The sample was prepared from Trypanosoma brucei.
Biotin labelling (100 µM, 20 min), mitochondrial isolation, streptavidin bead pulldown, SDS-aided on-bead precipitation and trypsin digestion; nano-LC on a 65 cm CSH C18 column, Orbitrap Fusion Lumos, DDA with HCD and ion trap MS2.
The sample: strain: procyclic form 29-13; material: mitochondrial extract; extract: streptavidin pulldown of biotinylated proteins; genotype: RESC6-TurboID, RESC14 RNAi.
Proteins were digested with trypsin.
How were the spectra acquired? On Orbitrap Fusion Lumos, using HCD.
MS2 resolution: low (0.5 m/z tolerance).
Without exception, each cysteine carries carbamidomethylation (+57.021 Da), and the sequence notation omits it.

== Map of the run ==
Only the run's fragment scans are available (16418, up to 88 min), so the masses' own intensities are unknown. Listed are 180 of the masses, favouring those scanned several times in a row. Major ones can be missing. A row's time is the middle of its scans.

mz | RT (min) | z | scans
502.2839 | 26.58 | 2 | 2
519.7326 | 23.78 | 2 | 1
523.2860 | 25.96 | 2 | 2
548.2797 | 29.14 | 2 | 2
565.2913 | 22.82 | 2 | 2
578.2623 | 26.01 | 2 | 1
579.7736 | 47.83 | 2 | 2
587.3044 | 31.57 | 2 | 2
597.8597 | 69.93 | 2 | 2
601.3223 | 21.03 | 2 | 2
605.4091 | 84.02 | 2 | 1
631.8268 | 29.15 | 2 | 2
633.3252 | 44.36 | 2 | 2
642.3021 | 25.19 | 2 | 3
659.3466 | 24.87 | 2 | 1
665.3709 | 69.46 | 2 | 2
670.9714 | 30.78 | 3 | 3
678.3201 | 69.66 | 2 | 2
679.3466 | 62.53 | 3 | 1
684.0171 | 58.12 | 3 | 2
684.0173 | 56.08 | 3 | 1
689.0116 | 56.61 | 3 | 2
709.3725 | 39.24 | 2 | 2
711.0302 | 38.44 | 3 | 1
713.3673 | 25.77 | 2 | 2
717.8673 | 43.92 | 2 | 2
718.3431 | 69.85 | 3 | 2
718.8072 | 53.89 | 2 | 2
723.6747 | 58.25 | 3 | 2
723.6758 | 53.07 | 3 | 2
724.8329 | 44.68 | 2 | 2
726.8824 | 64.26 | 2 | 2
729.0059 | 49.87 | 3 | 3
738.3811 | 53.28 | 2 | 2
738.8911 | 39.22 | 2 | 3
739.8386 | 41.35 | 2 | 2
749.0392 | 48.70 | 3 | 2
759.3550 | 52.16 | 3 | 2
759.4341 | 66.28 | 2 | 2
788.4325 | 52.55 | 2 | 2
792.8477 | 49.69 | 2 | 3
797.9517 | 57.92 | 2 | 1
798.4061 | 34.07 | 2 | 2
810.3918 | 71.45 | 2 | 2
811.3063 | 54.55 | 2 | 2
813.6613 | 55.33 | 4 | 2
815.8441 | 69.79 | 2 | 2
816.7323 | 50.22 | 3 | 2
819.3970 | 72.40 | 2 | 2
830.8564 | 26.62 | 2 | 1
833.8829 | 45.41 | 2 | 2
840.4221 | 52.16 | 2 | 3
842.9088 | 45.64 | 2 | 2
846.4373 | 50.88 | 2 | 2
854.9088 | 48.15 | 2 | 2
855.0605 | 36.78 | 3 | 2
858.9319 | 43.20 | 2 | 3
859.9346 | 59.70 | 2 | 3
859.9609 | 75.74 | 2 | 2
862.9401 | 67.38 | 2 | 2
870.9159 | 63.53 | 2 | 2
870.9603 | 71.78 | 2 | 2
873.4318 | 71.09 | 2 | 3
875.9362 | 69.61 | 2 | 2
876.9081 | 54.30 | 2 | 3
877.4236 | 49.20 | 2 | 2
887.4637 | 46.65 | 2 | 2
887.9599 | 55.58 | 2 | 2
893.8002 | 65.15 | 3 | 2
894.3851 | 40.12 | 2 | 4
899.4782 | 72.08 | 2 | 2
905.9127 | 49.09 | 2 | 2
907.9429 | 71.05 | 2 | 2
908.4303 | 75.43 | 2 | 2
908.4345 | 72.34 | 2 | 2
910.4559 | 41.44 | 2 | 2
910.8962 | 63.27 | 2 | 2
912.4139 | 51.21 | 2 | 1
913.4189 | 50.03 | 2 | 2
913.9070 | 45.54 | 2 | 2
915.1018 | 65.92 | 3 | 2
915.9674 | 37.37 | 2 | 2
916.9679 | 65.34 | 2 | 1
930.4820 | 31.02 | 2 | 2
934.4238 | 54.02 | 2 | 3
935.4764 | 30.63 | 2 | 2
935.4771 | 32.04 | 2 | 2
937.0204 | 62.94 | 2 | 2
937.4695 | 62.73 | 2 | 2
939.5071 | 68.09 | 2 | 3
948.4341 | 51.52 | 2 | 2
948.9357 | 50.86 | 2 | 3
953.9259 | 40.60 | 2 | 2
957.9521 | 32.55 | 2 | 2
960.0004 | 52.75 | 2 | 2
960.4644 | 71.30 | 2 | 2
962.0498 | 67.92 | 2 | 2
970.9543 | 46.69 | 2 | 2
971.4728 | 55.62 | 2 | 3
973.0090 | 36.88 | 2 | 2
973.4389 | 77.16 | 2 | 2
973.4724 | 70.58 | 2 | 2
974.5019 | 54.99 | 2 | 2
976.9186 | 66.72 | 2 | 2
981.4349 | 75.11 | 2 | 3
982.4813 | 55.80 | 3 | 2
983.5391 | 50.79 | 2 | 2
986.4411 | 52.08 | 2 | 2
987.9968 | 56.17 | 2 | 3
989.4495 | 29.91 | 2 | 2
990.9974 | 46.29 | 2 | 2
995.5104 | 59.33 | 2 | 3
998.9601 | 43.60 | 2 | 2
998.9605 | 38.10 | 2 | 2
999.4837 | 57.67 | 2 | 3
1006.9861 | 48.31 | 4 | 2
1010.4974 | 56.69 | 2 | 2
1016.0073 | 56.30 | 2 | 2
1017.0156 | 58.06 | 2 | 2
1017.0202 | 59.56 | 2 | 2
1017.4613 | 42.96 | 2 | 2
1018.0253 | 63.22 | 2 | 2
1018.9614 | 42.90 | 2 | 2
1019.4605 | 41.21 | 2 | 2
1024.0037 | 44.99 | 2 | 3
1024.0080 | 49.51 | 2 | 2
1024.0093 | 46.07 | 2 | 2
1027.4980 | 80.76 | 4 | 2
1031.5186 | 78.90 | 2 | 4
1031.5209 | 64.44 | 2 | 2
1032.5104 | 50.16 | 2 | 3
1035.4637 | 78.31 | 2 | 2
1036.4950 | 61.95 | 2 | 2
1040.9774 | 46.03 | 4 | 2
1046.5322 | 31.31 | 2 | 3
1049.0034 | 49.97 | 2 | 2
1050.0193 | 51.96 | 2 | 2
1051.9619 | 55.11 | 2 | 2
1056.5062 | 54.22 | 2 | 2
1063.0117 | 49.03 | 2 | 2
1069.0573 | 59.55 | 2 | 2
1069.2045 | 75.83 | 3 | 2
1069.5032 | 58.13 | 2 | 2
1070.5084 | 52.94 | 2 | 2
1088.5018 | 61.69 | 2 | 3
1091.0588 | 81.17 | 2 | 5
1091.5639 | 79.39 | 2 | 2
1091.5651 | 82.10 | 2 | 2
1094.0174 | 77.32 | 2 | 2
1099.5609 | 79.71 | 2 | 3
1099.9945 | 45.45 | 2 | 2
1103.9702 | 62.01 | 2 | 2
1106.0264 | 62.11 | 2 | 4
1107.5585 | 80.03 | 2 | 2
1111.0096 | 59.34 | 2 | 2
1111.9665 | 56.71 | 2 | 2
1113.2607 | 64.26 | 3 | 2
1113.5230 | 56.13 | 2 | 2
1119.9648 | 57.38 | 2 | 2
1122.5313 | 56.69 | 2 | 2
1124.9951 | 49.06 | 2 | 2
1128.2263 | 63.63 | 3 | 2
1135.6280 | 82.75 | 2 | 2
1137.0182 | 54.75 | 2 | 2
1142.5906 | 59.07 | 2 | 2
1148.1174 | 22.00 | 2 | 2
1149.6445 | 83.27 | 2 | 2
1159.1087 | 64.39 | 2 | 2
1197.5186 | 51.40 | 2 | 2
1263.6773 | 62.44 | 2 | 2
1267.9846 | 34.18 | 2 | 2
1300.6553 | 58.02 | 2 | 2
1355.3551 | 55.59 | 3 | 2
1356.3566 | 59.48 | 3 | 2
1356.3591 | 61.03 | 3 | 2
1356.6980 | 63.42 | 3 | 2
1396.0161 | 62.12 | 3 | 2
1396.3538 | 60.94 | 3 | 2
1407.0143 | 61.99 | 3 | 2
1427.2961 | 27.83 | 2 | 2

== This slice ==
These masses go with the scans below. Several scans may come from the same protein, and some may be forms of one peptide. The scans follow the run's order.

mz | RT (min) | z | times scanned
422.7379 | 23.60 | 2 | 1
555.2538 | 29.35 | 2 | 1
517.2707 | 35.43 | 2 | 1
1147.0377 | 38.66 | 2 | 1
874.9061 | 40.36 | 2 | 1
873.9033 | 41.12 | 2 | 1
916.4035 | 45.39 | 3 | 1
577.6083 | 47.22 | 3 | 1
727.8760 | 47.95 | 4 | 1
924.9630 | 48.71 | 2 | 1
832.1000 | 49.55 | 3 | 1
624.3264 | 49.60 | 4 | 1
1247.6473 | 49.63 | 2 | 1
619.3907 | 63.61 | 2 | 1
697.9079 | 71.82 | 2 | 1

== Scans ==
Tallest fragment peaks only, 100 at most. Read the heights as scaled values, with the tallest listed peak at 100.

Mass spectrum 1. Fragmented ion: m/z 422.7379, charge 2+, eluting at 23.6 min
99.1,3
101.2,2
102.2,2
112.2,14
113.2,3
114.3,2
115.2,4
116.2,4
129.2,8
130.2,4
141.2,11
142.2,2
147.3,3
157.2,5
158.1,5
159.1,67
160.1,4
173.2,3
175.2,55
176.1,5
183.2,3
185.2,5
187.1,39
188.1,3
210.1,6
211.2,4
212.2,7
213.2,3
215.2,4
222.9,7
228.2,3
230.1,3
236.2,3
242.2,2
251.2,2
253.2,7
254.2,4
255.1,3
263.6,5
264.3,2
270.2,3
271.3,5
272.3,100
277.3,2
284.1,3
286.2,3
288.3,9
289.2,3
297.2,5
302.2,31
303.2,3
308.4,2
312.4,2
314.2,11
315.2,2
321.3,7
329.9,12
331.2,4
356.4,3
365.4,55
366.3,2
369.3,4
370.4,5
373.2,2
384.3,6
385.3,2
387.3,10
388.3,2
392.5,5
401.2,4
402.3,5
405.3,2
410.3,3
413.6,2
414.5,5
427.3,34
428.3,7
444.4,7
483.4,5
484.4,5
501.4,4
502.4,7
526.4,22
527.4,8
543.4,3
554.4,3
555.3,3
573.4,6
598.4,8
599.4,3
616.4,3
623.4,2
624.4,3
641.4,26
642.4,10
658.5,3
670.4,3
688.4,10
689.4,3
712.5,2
Peak labels:
- y4 2+, 272.3
- a2, 159.1
- y6 2+, 365.4
- y1, 175.2
- b2, 187.1
- y3-NH3, 427.3
- b3, 302.2
- y5-NH3, 641.4
- y4-NH3, 526.4
- y5 2+, 329.9
- y2-NH3, 314.2
- y5-NH3 isotope, 642.4
- y4-NH3 isotope, 527.4
- y3, 444.4
- y3-NH3 isotope, 428.3
- y2, 331.2
- b4, 401.2
- b6, 670.4
- y4, 543.4
- y5, 658.5
- b3-H2O, 284.1
Possible peptides:
#1 DADVLRR	0.99
Source protein: Cytochrome c oxidase subunit V, putative (Tb09.160.1820, Q38FK9)

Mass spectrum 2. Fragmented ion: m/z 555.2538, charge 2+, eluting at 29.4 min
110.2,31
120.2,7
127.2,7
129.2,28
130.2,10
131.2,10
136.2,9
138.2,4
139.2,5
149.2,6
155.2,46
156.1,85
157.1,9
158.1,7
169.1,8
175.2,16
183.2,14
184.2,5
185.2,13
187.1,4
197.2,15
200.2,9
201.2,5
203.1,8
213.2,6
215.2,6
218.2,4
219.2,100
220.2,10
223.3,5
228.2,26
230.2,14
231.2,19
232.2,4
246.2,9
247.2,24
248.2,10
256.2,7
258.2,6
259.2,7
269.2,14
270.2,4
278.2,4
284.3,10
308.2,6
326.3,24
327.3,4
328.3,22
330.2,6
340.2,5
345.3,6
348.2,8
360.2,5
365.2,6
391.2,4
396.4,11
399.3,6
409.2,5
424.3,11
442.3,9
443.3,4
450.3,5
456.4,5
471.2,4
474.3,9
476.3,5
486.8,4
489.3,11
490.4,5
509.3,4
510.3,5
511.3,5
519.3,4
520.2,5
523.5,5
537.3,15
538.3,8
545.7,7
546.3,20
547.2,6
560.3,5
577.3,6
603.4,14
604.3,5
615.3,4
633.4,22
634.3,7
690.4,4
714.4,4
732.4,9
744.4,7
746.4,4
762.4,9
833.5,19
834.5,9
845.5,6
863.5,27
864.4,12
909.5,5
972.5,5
Peak labels:
- a2, 219.2
- y1, 156.1
- imm(H), 110.2
- y8, 863.5
- b2, 247.2
- y3, 326.3
- y6, 633.4
- b6-H2O, 603.4
- y2, 269.2
- y8 isotope, 864.4
- y4, 489.3
- imm(Y), 136.2
- y7, 762.4
- b3, 348.2
- a1, 120.2
- y6 isotope, 634.3
- y7-H2O, 744.4
- y8-H2O, 845.5
- b3-H2O, 330.2
- b6-H2O isotope, 604.3
- y4 isotope, 490.4
- y6-H2O, 615.3
Possible peptides:
#1 M(+15.99)VTESGYGLH	0.99
Source protein: Uncharacterized protein (Tb09.160.0760, Q38FW3)

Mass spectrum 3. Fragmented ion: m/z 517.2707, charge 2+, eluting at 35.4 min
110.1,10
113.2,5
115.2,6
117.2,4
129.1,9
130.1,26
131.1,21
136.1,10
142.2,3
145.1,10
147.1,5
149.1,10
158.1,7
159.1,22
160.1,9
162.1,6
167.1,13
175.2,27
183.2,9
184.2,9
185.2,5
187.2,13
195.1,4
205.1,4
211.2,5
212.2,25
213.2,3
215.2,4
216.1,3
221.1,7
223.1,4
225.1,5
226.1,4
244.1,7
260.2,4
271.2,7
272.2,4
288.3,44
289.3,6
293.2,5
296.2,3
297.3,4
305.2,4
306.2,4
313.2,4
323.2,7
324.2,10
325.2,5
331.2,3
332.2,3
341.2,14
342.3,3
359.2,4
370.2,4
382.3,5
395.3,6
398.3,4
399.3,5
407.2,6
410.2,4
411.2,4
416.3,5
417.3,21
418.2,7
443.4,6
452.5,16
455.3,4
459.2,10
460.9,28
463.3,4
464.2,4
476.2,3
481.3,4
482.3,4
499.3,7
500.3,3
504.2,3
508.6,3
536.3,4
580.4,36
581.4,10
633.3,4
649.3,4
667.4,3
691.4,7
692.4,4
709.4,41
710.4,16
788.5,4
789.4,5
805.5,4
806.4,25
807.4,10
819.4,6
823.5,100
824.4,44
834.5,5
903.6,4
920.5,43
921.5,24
Peak labels:
- y6, 823.5
- y6 isotope, 824.4
- y2, 288.3
- y7, 920.5
- y5, 709.4
- y4, 580.4
- y7 2+, 460.9
- y1, 175.2
- y6-NH3, 806.4
- y7 isotope, 921.5
- y3, 417.3
- y5 isotope, 710.4
- imm(Y), 136.1
- y6-NH3 isotope, 807.4
- y4 isotope, 581.4
- a2, 183.2
- y2-NH3, 271.2
- y3 isotope, 418.2
- y1-NH3, 158.1
- y5-H2O, 691.4
- b2, 211.2
- y3-H2O, 399.3
- y6-H2O, 805.5
- a3, 297.3
Possible peptides:
#1 IPNEYELR	0.99
Source protein: Uncharacterized protein (Tb09.160.0760, Q38FW3)

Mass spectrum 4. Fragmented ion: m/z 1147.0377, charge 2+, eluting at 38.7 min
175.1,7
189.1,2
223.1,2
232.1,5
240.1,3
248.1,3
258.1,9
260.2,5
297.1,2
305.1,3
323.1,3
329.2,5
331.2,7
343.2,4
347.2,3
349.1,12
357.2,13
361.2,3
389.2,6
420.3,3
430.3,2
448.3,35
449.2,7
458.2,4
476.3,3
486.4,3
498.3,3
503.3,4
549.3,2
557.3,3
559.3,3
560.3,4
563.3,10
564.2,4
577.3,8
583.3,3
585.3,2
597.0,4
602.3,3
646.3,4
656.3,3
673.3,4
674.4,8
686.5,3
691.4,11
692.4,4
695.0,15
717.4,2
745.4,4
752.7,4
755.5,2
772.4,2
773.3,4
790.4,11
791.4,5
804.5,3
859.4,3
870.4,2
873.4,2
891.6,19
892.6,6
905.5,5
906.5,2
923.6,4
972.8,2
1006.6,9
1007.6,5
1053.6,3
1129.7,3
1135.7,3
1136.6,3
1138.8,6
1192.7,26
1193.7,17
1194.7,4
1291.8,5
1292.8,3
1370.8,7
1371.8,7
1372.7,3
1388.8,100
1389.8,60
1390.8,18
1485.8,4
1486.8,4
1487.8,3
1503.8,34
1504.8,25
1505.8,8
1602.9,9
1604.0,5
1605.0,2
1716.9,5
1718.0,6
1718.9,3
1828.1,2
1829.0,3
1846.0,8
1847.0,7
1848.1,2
Peak labels:
- y13, 1388.8
- y13 isotope, 1389.8
- b4 or y4, 448.3
- y14, 1503.8
- y11, 1192.7
- y14 isotope, 1504.8
- y8, 891.6
- y11 isotope, 1193.7
- y13 2+, 695.0
- b3, 349.1
- b7, 790.4
- y6 or b6, 691.4
- y5, 563.3
- y9, 1006.6
- y15, 1602.9
- y17, 1846.0
- b6-NH3, 674.4
- b5, 577.3
- y13-NH3, 1371.8
- b3-H2O, 331.2
- y17 isotope, 1847.0
- y13-H2O, 1370.8
- y1, 175.1
- y8 isotope, 892.6
- y16 isotope, 1718.0
- y16, 1716.9
- y12, 1291.8
- y15 isotope, 1604.0
- y9 isotope, 1007.6
- b7 isotope, 791.4
- b8, 905.5
- b7-NH3, 773.3
- y14-NH3, 1486.8
- y14-H2O, 1485.8
- y5 isotope, 564.2
- y11 2+, 597.0
- b6-H2O, 673.3
- y3-H2O, 343.2
- y3, 361.2
- y13-NH3 isotope, 1372.7
- y7, 804.5
- y10, 1135.7
- b5-H2O, 559.3
- y12 isotope, 1292.8
- y14-NH3 isotope, 1487.8
- a4, 420.3
- b7-H2O, 772.4
- b2, 189.1
- a5, 549.3
- b8 isotope, 906.5
Possible peptides:
#1 TSCVENVDPVGEDSLKDSSVR	0.99
Source protein: Uncharacterized protein (Tb09.160.0760, Q38FW3)

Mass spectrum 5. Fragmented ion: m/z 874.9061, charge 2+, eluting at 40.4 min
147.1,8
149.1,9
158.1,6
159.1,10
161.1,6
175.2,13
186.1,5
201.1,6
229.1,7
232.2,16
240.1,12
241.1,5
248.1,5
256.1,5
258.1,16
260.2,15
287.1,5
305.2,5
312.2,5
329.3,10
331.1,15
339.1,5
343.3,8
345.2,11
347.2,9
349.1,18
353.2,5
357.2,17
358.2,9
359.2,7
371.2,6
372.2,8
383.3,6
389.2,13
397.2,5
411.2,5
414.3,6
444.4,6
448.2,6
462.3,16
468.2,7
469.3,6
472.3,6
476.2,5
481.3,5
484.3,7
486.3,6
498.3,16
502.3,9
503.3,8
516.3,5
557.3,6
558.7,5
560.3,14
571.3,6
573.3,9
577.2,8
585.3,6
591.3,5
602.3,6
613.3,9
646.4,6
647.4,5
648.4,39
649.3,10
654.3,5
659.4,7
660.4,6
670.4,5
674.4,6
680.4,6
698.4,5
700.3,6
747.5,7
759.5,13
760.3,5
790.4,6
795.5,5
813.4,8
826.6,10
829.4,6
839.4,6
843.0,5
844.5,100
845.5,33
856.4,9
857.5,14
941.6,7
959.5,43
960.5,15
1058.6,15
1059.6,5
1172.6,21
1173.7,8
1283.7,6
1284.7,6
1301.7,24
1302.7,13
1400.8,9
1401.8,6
Against scan 4, this peptide measures about 544.26 Da lighter. Shared peaks include that scan's b3, b5 and b7. Shifted by that mass: scan 4's y7 to 260.2 (y2 here), y8 to 347.2 (y3 here), y9 to 462.3 (y4 here), y10 to 591.3 (y5 here), y11 to 648.4 (y6 here).
Peak labels:
- y8, 844.5
- y9, 959.5
- y6, 648.4
- y8 isotope, 845.5
- y12, 1301.7
- y11, 1172.6
- b3, 349.1
- y4, 462.3
- y9 isotope, 960.5
- y2, 260.2
- b3-H2O, 331.1
- y10, 1058.6
- y12 isotope, 1302.7
- y8-H2O, 826.6
- y6 isotope, 649.3
- y3-H2O, 329.3
- y3, 347.2
- y5-H2O, 573.3
- y13, 1400.8
- y11 isotope, 1173.7
- b5, 577.2
- y1, 147.1
- y7, 747.5
- y9-H2O, 941.6
- b6-NH3, 674.4
- a2, 161.1
- b4, 448.2
- y12-NH3, 1284.7
- y12-H2O, 1283.7
- y13 isotope, 1401.8
- b7, 790.4
- y4-H2O, 444.4
- y5, 591.3
- y10 isotope, 1059.6
Possible peptides:
#1 TSCVENVDPVGEDSLK	0.99
Source protein: Uncharacterized protein (Tb09.160.0760, Q38FW3)

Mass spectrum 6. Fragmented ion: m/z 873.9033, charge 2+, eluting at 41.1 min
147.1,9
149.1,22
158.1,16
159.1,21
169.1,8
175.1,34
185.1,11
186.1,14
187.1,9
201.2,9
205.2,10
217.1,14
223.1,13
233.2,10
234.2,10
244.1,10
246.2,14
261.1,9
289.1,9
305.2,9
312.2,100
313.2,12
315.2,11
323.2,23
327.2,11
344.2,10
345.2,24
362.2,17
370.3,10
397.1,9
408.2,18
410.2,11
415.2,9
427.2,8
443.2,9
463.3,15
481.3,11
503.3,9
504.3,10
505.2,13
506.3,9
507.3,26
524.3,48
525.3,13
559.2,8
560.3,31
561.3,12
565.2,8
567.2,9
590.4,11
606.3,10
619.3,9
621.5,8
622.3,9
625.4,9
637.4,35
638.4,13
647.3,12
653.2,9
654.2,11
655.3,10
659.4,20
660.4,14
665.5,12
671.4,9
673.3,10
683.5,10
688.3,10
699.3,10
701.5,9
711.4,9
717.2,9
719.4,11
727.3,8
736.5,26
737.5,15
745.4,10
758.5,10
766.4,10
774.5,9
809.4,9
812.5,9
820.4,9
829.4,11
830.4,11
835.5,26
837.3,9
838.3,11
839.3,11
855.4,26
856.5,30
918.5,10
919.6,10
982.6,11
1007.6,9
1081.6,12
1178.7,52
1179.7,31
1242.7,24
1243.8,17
Peak labels:
- y2, 312.2
- y4, 524.3
- y5, 637.4
- y1, 175.1
- y6, 736.5
- y4-NH3, 507.3
- y7, 835.5
- y10, 1242.7
- b3, 345.2
- y10 isotope, 1243.8
- y6 isotope, 737.5
- b2, 217.1
- b4, 505.2
- y4 isotope, 525.3
- y5 isotope, 638.4
- y8, 982.6
- y3-NH3, 410.2
- b3-H2O, 327.2
- y3, 427.2
Possible peptides:
#1 TDQCPYM(+15.99)VVLPDHR	0.99
Source protein: Uncharacterized protein (Tb09.160.0760, Q38FW3)

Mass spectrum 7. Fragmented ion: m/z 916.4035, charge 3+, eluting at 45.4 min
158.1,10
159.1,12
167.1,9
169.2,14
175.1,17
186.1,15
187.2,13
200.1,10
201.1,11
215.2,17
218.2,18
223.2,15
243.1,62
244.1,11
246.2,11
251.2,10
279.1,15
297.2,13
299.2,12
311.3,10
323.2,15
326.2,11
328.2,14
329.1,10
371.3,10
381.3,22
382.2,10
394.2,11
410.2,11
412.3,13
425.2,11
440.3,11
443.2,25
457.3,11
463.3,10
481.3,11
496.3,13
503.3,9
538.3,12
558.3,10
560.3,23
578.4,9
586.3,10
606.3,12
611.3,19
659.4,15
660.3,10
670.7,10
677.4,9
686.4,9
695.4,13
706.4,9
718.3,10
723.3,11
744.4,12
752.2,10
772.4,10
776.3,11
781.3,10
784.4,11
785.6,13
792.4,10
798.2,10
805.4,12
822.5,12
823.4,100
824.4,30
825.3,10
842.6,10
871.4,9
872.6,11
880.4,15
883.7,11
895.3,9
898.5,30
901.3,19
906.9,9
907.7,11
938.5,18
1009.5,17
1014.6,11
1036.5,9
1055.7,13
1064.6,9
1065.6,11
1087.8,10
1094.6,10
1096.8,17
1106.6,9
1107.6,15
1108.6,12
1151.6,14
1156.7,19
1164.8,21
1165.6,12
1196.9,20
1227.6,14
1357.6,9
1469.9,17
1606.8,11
Peak labels:
- y7, 823.4
- b3, 243.1
- y7 isotope, 824.4
- y3, 381.3
- y21 2+, 1196.9
- y5, 611.3
- y8, 938.5
- y2, 218.2
- y9, 1009.5
- y13, 1469.9
- y19 2+, 1096.8
- a3, 215.2
- y11, 1227.6
- y4, 496.3
- y7 2+, 412.3
- y7-H2O, 805.4
- y14, 1606.8
- y15 2+, 872.6
- b5, 457.3
- b5-NH3, 440.3
Possible peptides:
#1 GGQLTVEM(+15.99)DGHHLEAFADPDDDYAK	0.98
Source protein: Cytochrome c oxidase subunit V, putative (Tb09.160.1820, Q38FK9)

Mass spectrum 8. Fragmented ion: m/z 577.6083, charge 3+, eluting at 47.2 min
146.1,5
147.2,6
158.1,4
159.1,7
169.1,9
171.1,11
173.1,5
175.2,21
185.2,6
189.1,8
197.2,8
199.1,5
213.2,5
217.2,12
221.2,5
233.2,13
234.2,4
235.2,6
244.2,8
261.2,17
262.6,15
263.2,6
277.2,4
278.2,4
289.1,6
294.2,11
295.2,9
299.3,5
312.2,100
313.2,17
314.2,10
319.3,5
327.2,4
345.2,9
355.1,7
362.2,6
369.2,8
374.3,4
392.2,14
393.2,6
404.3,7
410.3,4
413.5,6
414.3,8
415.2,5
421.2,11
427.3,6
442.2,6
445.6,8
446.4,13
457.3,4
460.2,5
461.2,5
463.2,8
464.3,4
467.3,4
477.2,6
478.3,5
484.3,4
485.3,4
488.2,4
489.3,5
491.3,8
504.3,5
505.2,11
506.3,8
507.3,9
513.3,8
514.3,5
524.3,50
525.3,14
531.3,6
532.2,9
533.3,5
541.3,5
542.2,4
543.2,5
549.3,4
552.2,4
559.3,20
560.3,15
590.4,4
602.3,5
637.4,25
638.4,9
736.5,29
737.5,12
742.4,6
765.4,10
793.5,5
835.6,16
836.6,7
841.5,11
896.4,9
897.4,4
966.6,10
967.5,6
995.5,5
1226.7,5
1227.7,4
Relative to scan 6, the neutral mass is about 15.99 Da lighter. Shared peaks include scan 6's b4, y1, y2, y3, y4, y5, y6 and y7. Moved by the same mass: that scan's y8 to 966.6, y10 to 1226.7.
Peak labels:
- y2, 312.2
- y4, 524.3
- y6, 736.5
- y5, 637.4
- y1, 175.2
- y7, 835.6
- y4 isotope, 525.3
- y6 isotope, 737.5
- b2, 217.2
- b4, 505.2
- y2-H2O, 294.2
- y8, 966.6
- b6, 765.4
- b3, 345.2
- b7, 896.4
- y4-NH3, 507.3
- y5 isotope, 638.4
- y7 isotope, 836.6
- y8 isotope, 967.5
- y3, 427.3
- b5, 602.3
- b2-H2O, 199.1
- y10, 1226.7
- b8, 995.5
- b3-H2O, 327.2
- y10 isotope, 1227.7
- b4-NH3, 488.2
- b7 isotope, 897.4
- y1-NH3, 158.1
Possible peptides:
#1 TDQCPYMVVLPDHR	0.99
Source protein: Uncharacterized protein (Tb09.160.0760, Q38FW3)

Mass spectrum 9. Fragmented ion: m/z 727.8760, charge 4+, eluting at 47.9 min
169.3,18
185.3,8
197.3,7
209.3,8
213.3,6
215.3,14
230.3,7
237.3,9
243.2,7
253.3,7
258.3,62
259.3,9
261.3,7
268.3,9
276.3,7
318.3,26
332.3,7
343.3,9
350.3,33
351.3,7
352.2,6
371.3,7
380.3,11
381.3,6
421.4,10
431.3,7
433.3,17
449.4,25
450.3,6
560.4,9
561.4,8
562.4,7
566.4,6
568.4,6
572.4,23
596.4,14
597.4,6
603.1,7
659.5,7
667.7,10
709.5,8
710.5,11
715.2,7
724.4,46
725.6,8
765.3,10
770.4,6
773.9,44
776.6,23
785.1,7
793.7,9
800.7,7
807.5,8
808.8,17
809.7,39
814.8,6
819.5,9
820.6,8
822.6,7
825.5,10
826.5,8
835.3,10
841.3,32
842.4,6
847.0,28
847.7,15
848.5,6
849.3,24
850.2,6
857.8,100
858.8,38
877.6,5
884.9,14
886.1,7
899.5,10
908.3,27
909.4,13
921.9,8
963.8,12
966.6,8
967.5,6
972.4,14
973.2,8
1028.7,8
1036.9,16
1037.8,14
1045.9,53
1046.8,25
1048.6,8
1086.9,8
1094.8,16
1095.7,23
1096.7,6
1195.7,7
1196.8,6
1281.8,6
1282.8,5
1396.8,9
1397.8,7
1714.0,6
Peak labels: no assignments
Possible peptides: unassigned

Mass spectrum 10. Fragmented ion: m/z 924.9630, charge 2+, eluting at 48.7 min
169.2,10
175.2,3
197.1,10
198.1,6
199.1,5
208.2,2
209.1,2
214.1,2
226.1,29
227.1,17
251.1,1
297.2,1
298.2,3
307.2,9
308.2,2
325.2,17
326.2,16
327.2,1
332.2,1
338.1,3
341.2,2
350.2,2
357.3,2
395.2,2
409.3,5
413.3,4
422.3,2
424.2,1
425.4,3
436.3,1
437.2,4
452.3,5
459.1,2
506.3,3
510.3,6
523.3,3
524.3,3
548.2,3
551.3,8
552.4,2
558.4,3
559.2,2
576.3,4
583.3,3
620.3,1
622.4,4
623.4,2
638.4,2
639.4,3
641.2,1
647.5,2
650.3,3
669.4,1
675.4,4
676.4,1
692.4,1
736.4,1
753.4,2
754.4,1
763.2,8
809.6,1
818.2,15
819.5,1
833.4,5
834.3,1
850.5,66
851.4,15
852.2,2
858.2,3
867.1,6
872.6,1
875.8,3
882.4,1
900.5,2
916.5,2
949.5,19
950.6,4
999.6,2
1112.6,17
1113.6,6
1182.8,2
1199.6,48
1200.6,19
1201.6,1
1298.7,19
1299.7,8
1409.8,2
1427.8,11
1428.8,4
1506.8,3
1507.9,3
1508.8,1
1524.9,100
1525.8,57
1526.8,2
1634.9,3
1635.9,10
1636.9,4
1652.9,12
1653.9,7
Peak labels:
- y13, 1524.9
- y7, 850.5
- y13 isotope, 1525.8
- y10, 1199.6
- y8, 949.5
- y11, 1298.7
- y10 isotope, 1200.6
- y9, 1112.6
- b3, 325.2
- y14-H2O 2+, 818.2
- y7 isotope, 851.4
- y14, 1652.9
- y12, 1427.8
- b2, 197.1
- y14-NH3, 1635.9
- a2, 169.2
- b3-H2O, 307.2
- b5, 551.3
- y11 isotope, 1299.7
- y13 2+, 763.2
- y14 isotope, 1653.9
- y4, 510.3
- y9 isotope, 1113.6
- y3, 409.3
- y7-NH3, 833.4
- y8 isotope, 950.6
- y14-NH3 isotope, 1636.9
- y12 isotope, 1428.8
- y13-NH3, 1507.9
- b6, 650.3
- a5, 523.3
- y13-H2O, 1506.8
- y14-H2O, 1634.9
- y5, 639.4
- y1, 175.2
- b9, 999.6
- b8, 900.5
- y6, 753.4
- b5 isotope, 552.4
- y7-NH3 isotope, 834.3
- y13-NH3 isotope, 1508.8
Possible peptides:
#1 VPQPEVSYVPNETSFR	0.99
Source protein: Uncharacterized protein (Tb09.160.0760, Q38FW3)

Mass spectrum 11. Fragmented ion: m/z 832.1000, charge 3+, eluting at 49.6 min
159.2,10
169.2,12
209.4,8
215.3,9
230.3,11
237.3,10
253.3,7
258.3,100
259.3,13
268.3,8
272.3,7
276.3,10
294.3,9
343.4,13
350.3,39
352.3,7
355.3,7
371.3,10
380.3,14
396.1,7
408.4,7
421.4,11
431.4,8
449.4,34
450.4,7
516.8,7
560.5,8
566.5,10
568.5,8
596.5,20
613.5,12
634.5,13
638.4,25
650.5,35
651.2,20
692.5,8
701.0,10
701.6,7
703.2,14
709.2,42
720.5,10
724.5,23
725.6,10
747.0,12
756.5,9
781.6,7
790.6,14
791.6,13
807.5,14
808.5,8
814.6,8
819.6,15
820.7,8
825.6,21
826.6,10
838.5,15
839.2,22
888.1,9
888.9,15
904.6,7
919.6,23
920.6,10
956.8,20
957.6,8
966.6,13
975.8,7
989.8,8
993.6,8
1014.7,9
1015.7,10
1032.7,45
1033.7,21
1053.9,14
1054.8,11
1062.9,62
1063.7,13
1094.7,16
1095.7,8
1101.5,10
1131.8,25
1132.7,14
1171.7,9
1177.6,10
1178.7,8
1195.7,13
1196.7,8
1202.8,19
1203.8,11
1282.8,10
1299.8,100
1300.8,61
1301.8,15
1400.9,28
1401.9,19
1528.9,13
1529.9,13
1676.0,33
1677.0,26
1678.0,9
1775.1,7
Peak labels: no assignments
Possible peptides: no reliable match

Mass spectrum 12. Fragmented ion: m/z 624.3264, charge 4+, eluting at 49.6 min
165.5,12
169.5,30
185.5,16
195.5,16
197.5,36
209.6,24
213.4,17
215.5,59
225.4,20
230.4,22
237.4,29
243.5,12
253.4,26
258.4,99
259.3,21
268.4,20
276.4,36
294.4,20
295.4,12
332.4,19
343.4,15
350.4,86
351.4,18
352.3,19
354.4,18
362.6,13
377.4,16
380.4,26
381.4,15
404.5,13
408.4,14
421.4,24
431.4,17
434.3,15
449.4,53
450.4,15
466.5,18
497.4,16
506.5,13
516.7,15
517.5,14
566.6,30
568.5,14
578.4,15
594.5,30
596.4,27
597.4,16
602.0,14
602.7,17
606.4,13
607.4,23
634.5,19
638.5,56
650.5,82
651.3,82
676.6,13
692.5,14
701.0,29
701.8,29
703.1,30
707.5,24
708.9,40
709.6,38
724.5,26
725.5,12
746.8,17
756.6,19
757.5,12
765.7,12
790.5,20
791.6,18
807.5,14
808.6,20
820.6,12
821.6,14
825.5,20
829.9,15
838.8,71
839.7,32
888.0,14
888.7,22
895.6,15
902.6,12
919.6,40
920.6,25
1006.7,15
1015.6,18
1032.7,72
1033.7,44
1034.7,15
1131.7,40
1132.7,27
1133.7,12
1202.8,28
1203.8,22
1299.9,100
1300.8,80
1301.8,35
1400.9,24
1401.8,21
Peak labels: no assignments
Possible peptides: not identified

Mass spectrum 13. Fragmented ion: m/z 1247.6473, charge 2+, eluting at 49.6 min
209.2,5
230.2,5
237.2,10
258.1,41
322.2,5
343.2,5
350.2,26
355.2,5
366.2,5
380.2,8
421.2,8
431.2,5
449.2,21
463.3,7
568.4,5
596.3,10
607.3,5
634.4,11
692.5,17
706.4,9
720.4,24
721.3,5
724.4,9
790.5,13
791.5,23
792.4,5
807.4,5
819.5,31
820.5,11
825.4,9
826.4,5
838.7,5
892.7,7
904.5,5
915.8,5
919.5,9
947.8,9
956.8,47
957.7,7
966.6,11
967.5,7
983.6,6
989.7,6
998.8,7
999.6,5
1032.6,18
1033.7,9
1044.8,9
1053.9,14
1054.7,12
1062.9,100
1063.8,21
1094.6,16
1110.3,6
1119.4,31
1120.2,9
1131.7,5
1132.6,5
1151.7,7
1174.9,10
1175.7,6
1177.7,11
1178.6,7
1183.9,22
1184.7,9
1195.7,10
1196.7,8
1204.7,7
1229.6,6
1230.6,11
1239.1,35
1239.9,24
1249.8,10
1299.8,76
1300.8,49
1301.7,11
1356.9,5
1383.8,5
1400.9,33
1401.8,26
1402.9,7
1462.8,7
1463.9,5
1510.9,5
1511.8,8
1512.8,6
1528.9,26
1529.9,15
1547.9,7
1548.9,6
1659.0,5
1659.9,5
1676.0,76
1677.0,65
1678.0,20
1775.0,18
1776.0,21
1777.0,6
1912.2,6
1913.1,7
Peak labels: no assignments
Possible peptides: not identified

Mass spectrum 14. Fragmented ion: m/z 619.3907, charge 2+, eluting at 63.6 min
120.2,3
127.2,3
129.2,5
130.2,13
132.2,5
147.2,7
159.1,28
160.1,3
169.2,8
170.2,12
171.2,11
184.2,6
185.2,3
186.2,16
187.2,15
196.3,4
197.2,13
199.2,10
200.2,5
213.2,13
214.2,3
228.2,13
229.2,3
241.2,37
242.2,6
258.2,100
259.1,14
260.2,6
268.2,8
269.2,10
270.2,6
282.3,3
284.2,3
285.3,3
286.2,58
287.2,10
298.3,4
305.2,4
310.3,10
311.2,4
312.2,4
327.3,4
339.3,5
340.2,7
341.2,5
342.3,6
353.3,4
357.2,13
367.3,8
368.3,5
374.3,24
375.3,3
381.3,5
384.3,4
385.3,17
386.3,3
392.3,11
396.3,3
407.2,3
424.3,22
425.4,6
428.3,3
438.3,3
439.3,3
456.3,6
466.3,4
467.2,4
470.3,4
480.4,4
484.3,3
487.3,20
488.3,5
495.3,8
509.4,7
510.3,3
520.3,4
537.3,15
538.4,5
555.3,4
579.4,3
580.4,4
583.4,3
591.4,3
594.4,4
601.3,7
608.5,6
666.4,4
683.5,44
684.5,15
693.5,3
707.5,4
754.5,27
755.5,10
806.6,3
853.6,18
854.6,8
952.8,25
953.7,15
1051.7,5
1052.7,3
Peak labels:
- a2, 258.2
- b2, 286.2
- y6, 683.5
- y7, 754.5
- y9, 952.8
- y3, 374.3
- y4, 487.3
- y8, 853.6
- b3, 385.3
- y9 isotope, 953.7
- y6 isotope, 684.5
- b5-H2O, 537.3
- y1-NH3, 130.2
- a3 or y3-NH3, 357.2
- b2-NH3, 269.2
- y7 isotope, 755.5
- b2-H2O, 268.2
- y8 isotope, 854.6
- b3-H2O, 367.3
- y1, 147.2
- a4, 456.3
- y10, 1051.7
- b5-H2O isotope, 538.4
- y4 isotope, 488.3
- b4-H2O, 466.3
- y4-NH3, 470.3
- b5, 555.3
- y6-NH3, 666.4
- b3 isotope, 386.3
- b4, 484.3
- y10 isotope, 1052.7
- y3 isotope, 375.3
Possible peptides:
#1 WVVVAPVINIK	0.99
Source protein: Uncharacterized protein (Tb09.160.0760, Q38FW3)

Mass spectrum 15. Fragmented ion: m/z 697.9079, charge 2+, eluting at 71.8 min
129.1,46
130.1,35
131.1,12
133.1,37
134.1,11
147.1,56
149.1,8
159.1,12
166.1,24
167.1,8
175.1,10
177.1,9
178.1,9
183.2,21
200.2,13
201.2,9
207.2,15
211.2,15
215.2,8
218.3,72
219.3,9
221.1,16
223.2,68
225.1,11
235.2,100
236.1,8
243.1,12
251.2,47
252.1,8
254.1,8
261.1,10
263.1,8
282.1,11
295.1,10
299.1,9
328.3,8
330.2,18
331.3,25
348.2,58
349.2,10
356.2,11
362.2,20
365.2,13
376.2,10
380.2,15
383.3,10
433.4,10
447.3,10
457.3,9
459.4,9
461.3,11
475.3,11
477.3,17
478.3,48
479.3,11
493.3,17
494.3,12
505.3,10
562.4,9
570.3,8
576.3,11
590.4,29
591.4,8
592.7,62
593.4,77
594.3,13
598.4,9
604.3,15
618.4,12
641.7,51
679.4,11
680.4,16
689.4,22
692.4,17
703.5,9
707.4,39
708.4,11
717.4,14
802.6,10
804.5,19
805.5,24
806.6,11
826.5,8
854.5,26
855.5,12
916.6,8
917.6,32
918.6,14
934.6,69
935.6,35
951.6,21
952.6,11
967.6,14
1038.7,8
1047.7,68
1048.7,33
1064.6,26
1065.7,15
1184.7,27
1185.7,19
Peak labels:
- y5, 593.4
- y2, 218.3
- y8, 934.6
- y9, 1047.7
- b3, 348.2
- y1, 147.1
- y11 2+, 641.7
- y4, 478.3
- y1-H2O, 129.1
- y8 isotope, 935.6
- y9 isotope, 1048.7
- b8, 917.6
- b5, 590.4
- y10, 1184.7
- b9, 1064.6
- y3, 331.3
- y7, 805.5
- a2, 183.2
- y10 isotope, 1185.7
- b3-H2O, 330.2
- y6, 692.4
- b2, 211.2
- b9 isotope, 1065.7
- b8 isotope, 918.6
- y2-H2O, 200.2
- y5 isotope, 594.3
- y5-NH3, 576.3
- y4 isotope, 479.3
- b4, 461.3
- y7 isotope, 806.6
- b7, 802.6
- a4, 433.4
- b6, 703.5
- a5, 562.4
- b5 isotope, 591.4
- y8-H2O, 916.6
Possible peptides:
#1 IPHIELVDFLAK	0.99
Source protein: Cytochrome c oxidase subunit V, putative (Tb09.160.1820, Q38FK9)

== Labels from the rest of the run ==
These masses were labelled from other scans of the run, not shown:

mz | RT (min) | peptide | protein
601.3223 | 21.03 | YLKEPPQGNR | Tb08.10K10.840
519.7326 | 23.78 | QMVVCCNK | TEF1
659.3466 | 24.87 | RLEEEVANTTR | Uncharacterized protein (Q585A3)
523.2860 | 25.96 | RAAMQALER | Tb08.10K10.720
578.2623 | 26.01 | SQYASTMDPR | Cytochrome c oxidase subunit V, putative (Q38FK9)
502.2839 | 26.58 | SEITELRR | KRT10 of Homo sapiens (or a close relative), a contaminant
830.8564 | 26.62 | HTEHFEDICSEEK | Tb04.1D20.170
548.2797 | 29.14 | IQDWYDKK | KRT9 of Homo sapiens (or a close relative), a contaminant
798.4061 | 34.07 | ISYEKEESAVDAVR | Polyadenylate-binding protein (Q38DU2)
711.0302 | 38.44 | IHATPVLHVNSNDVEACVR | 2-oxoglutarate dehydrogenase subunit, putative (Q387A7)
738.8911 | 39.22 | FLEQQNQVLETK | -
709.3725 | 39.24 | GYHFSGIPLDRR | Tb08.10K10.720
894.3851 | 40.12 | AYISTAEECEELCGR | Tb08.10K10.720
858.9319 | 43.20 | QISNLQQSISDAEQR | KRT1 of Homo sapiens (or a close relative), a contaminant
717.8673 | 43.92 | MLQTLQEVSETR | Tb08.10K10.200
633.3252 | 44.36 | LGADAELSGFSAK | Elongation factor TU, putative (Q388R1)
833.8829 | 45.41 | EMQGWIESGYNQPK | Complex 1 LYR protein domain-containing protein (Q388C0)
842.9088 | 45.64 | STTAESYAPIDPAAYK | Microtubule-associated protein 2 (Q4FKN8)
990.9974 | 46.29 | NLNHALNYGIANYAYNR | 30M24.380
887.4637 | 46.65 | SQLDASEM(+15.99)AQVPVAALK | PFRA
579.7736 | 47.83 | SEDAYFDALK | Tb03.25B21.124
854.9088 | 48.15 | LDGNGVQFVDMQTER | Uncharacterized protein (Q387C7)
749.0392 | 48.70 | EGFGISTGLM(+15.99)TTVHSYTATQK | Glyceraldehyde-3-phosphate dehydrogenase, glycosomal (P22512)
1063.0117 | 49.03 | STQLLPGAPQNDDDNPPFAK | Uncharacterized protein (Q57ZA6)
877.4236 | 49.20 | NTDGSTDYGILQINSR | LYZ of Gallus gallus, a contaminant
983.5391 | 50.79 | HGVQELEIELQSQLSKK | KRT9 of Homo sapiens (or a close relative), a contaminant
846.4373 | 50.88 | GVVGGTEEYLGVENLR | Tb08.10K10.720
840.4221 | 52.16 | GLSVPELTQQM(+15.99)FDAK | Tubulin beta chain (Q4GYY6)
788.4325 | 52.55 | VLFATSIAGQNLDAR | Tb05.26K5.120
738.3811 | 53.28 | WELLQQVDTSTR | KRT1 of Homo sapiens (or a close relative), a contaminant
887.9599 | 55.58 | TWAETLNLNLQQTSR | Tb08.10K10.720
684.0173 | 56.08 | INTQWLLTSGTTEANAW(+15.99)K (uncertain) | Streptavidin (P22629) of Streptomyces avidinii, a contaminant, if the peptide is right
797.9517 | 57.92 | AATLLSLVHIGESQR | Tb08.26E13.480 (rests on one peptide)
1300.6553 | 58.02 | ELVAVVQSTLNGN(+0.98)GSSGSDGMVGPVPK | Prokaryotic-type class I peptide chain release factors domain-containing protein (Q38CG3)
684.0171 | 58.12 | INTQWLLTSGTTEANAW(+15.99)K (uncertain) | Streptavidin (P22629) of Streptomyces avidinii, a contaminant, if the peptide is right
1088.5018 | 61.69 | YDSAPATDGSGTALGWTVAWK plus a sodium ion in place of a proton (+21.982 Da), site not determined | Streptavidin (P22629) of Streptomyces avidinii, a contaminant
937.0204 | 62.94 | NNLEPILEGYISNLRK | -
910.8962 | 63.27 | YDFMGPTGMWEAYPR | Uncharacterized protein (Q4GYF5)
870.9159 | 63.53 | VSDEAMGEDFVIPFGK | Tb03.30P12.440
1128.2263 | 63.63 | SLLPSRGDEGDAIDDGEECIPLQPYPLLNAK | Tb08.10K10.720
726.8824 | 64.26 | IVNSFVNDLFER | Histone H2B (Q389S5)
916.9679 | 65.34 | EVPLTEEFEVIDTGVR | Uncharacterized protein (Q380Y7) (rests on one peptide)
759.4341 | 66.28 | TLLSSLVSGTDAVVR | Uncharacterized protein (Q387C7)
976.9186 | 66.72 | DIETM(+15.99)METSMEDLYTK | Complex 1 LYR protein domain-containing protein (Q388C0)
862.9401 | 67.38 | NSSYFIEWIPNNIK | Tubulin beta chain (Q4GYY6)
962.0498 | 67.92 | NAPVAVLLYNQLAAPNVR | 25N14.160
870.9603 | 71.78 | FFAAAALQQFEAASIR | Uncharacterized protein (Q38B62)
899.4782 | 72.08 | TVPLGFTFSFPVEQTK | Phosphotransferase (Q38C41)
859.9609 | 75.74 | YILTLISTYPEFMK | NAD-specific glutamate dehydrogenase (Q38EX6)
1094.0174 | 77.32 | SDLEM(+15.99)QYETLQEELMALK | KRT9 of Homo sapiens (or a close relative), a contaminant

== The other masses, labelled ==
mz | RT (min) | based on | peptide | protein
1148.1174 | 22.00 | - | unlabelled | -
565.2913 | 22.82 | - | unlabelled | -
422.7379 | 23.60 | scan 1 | DADVLRR | Cytochrome c oxidase subunit V, putative (Q38FK9)
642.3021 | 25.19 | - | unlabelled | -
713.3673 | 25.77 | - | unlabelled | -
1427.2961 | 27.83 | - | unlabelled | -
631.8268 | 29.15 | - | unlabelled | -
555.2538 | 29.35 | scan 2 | M(+15.99)VTESGYGLH | Uncharacterized protein (Q38FW3)
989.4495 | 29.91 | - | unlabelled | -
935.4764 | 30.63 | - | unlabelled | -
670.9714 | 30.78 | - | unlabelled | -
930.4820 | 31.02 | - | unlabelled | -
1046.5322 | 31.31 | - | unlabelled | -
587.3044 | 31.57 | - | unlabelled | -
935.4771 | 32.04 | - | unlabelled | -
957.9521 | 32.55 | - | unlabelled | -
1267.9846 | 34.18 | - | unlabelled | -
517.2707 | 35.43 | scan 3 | IPNEYELR | Uncharacterized protein (Q38FW3)
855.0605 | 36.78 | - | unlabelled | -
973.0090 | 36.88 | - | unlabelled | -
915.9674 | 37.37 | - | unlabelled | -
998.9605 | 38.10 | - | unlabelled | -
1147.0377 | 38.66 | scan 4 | TSCVENVDPVGEDSLKDSSVR | Uncharacterized protein (Q38FW3)
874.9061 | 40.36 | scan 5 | TSCVENVDPVGEDSLK | Uncharacterized protein (Q38FW3)
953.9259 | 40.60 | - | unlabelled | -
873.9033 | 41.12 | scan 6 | TDQCPYM(+15.99)VVLPDHR | Uncharacterized protein (Q38FW3)
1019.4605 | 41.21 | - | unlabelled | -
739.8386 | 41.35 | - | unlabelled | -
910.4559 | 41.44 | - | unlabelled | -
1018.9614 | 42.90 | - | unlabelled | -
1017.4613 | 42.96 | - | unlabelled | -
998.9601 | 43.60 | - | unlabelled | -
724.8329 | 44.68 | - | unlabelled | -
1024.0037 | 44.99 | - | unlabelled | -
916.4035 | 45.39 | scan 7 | GGQLTVEM(+15.99)DGHHLEAFADPDDDYAK | Cytochrome c oxidase subunit V, putative (Q38FK9)
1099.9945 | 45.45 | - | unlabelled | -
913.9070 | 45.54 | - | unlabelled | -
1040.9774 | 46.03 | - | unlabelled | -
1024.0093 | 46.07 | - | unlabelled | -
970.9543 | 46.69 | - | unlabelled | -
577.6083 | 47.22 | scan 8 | TDQCPYMVVLPDHR | Uncharacterized protein (Q38FW3)
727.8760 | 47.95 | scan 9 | unlabelled | -
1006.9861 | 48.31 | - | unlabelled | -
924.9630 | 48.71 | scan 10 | VPQPEVSYVPNETSFR | Uncharacterized protein (Q38FW3)
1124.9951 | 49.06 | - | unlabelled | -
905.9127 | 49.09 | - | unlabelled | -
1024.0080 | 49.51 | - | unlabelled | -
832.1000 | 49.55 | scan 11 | unlabelled | -
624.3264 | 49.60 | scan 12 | unlabelled | -
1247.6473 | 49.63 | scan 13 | unlabelled | -
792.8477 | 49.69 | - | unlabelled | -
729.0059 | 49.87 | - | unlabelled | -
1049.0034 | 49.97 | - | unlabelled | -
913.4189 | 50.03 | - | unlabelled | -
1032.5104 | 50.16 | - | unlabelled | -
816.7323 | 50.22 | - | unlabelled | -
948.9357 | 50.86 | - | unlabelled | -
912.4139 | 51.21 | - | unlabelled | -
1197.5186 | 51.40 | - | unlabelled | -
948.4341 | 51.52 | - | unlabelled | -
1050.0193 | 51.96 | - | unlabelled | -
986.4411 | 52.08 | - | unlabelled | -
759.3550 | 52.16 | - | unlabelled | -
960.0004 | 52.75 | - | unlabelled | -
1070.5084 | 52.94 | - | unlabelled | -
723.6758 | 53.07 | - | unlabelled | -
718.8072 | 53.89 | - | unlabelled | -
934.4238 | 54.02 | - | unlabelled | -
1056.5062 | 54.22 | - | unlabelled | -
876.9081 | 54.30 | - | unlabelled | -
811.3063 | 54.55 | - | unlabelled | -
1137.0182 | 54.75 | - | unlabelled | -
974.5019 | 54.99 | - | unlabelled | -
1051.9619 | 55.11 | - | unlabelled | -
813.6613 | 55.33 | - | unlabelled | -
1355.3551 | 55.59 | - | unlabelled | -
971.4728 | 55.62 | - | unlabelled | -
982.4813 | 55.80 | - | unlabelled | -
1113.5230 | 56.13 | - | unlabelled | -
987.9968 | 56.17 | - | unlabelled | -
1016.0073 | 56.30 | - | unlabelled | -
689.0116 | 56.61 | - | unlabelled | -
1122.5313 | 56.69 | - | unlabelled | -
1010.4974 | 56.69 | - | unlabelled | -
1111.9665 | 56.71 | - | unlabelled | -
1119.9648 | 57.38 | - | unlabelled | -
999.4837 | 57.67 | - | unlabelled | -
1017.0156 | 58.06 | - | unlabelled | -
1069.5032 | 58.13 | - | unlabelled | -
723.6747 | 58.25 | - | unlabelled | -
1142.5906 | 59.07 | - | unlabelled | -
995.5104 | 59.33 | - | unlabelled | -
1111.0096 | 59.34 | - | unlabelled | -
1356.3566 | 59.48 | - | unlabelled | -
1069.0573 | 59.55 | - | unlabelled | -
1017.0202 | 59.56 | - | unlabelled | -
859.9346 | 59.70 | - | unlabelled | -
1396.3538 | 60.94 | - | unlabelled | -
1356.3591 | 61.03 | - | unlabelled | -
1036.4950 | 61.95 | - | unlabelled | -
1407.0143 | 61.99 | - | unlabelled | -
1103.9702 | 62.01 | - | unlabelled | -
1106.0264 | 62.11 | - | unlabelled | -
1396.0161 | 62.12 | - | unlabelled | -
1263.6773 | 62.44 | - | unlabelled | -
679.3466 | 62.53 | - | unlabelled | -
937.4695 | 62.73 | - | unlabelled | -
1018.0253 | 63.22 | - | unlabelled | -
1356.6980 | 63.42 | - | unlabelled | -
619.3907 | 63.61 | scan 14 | WVVVAPVINIK | Uncharacterized protein (Q38FW3)
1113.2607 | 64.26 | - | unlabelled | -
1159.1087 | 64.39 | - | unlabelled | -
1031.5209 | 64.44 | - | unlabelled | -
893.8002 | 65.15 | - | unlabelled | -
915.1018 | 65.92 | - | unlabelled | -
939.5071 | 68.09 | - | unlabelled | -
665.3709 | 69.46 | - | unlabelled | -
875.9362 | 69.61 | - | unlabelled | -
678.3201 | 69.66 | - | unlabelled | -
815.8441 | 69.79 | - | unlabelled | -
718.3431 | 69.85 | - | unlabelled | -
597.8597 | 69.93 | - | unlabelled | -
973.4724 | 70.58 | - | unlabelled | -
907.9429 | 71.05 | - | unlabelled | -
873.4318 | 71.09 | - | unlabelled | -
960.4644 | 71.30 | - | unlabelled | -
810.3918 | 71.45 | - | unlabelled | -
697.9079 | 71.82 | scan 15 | IPHIELVDFLAK | Cytochrome c oxidase subunit V, putative (Q38FK9)
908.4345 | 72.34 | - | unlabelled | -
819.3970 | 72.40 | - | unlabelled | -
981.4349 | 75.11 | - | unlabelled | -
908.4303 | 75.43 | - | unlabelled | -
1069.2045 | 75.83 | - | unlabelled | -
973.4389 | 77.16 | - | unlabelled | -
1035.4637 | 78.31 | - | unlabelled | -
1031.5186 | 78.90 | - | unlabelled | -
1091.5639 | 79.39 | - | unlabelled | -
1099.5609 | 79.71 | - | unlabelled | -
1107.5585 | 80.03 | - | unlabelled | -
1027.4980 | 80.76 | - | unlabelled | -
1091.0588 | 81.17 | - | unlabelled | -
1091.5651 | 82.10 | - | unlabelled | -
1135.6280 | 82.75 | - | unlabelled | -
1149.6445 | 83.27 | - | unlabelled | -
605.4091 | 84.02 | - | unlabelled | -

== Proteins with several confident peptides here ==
- Scans 1, 7 and 15: 3 peptides of Cytochrome c oxidase subunit V, putative (Tb09.160.1820, Q38FK9). These scans cover residues 57-63, 105-129 and 132-143 of its 196 residues.
- Scans 2, 3, 4, 5, 6, 8, 10 and 14: 7 peptides of Uncharacterized protein (Tb09.160.0760, Q38FW3). These scans cover residues 24-44, 121-136, 144-151, 197-210, 238-248 and 398-407 of its 407 residues.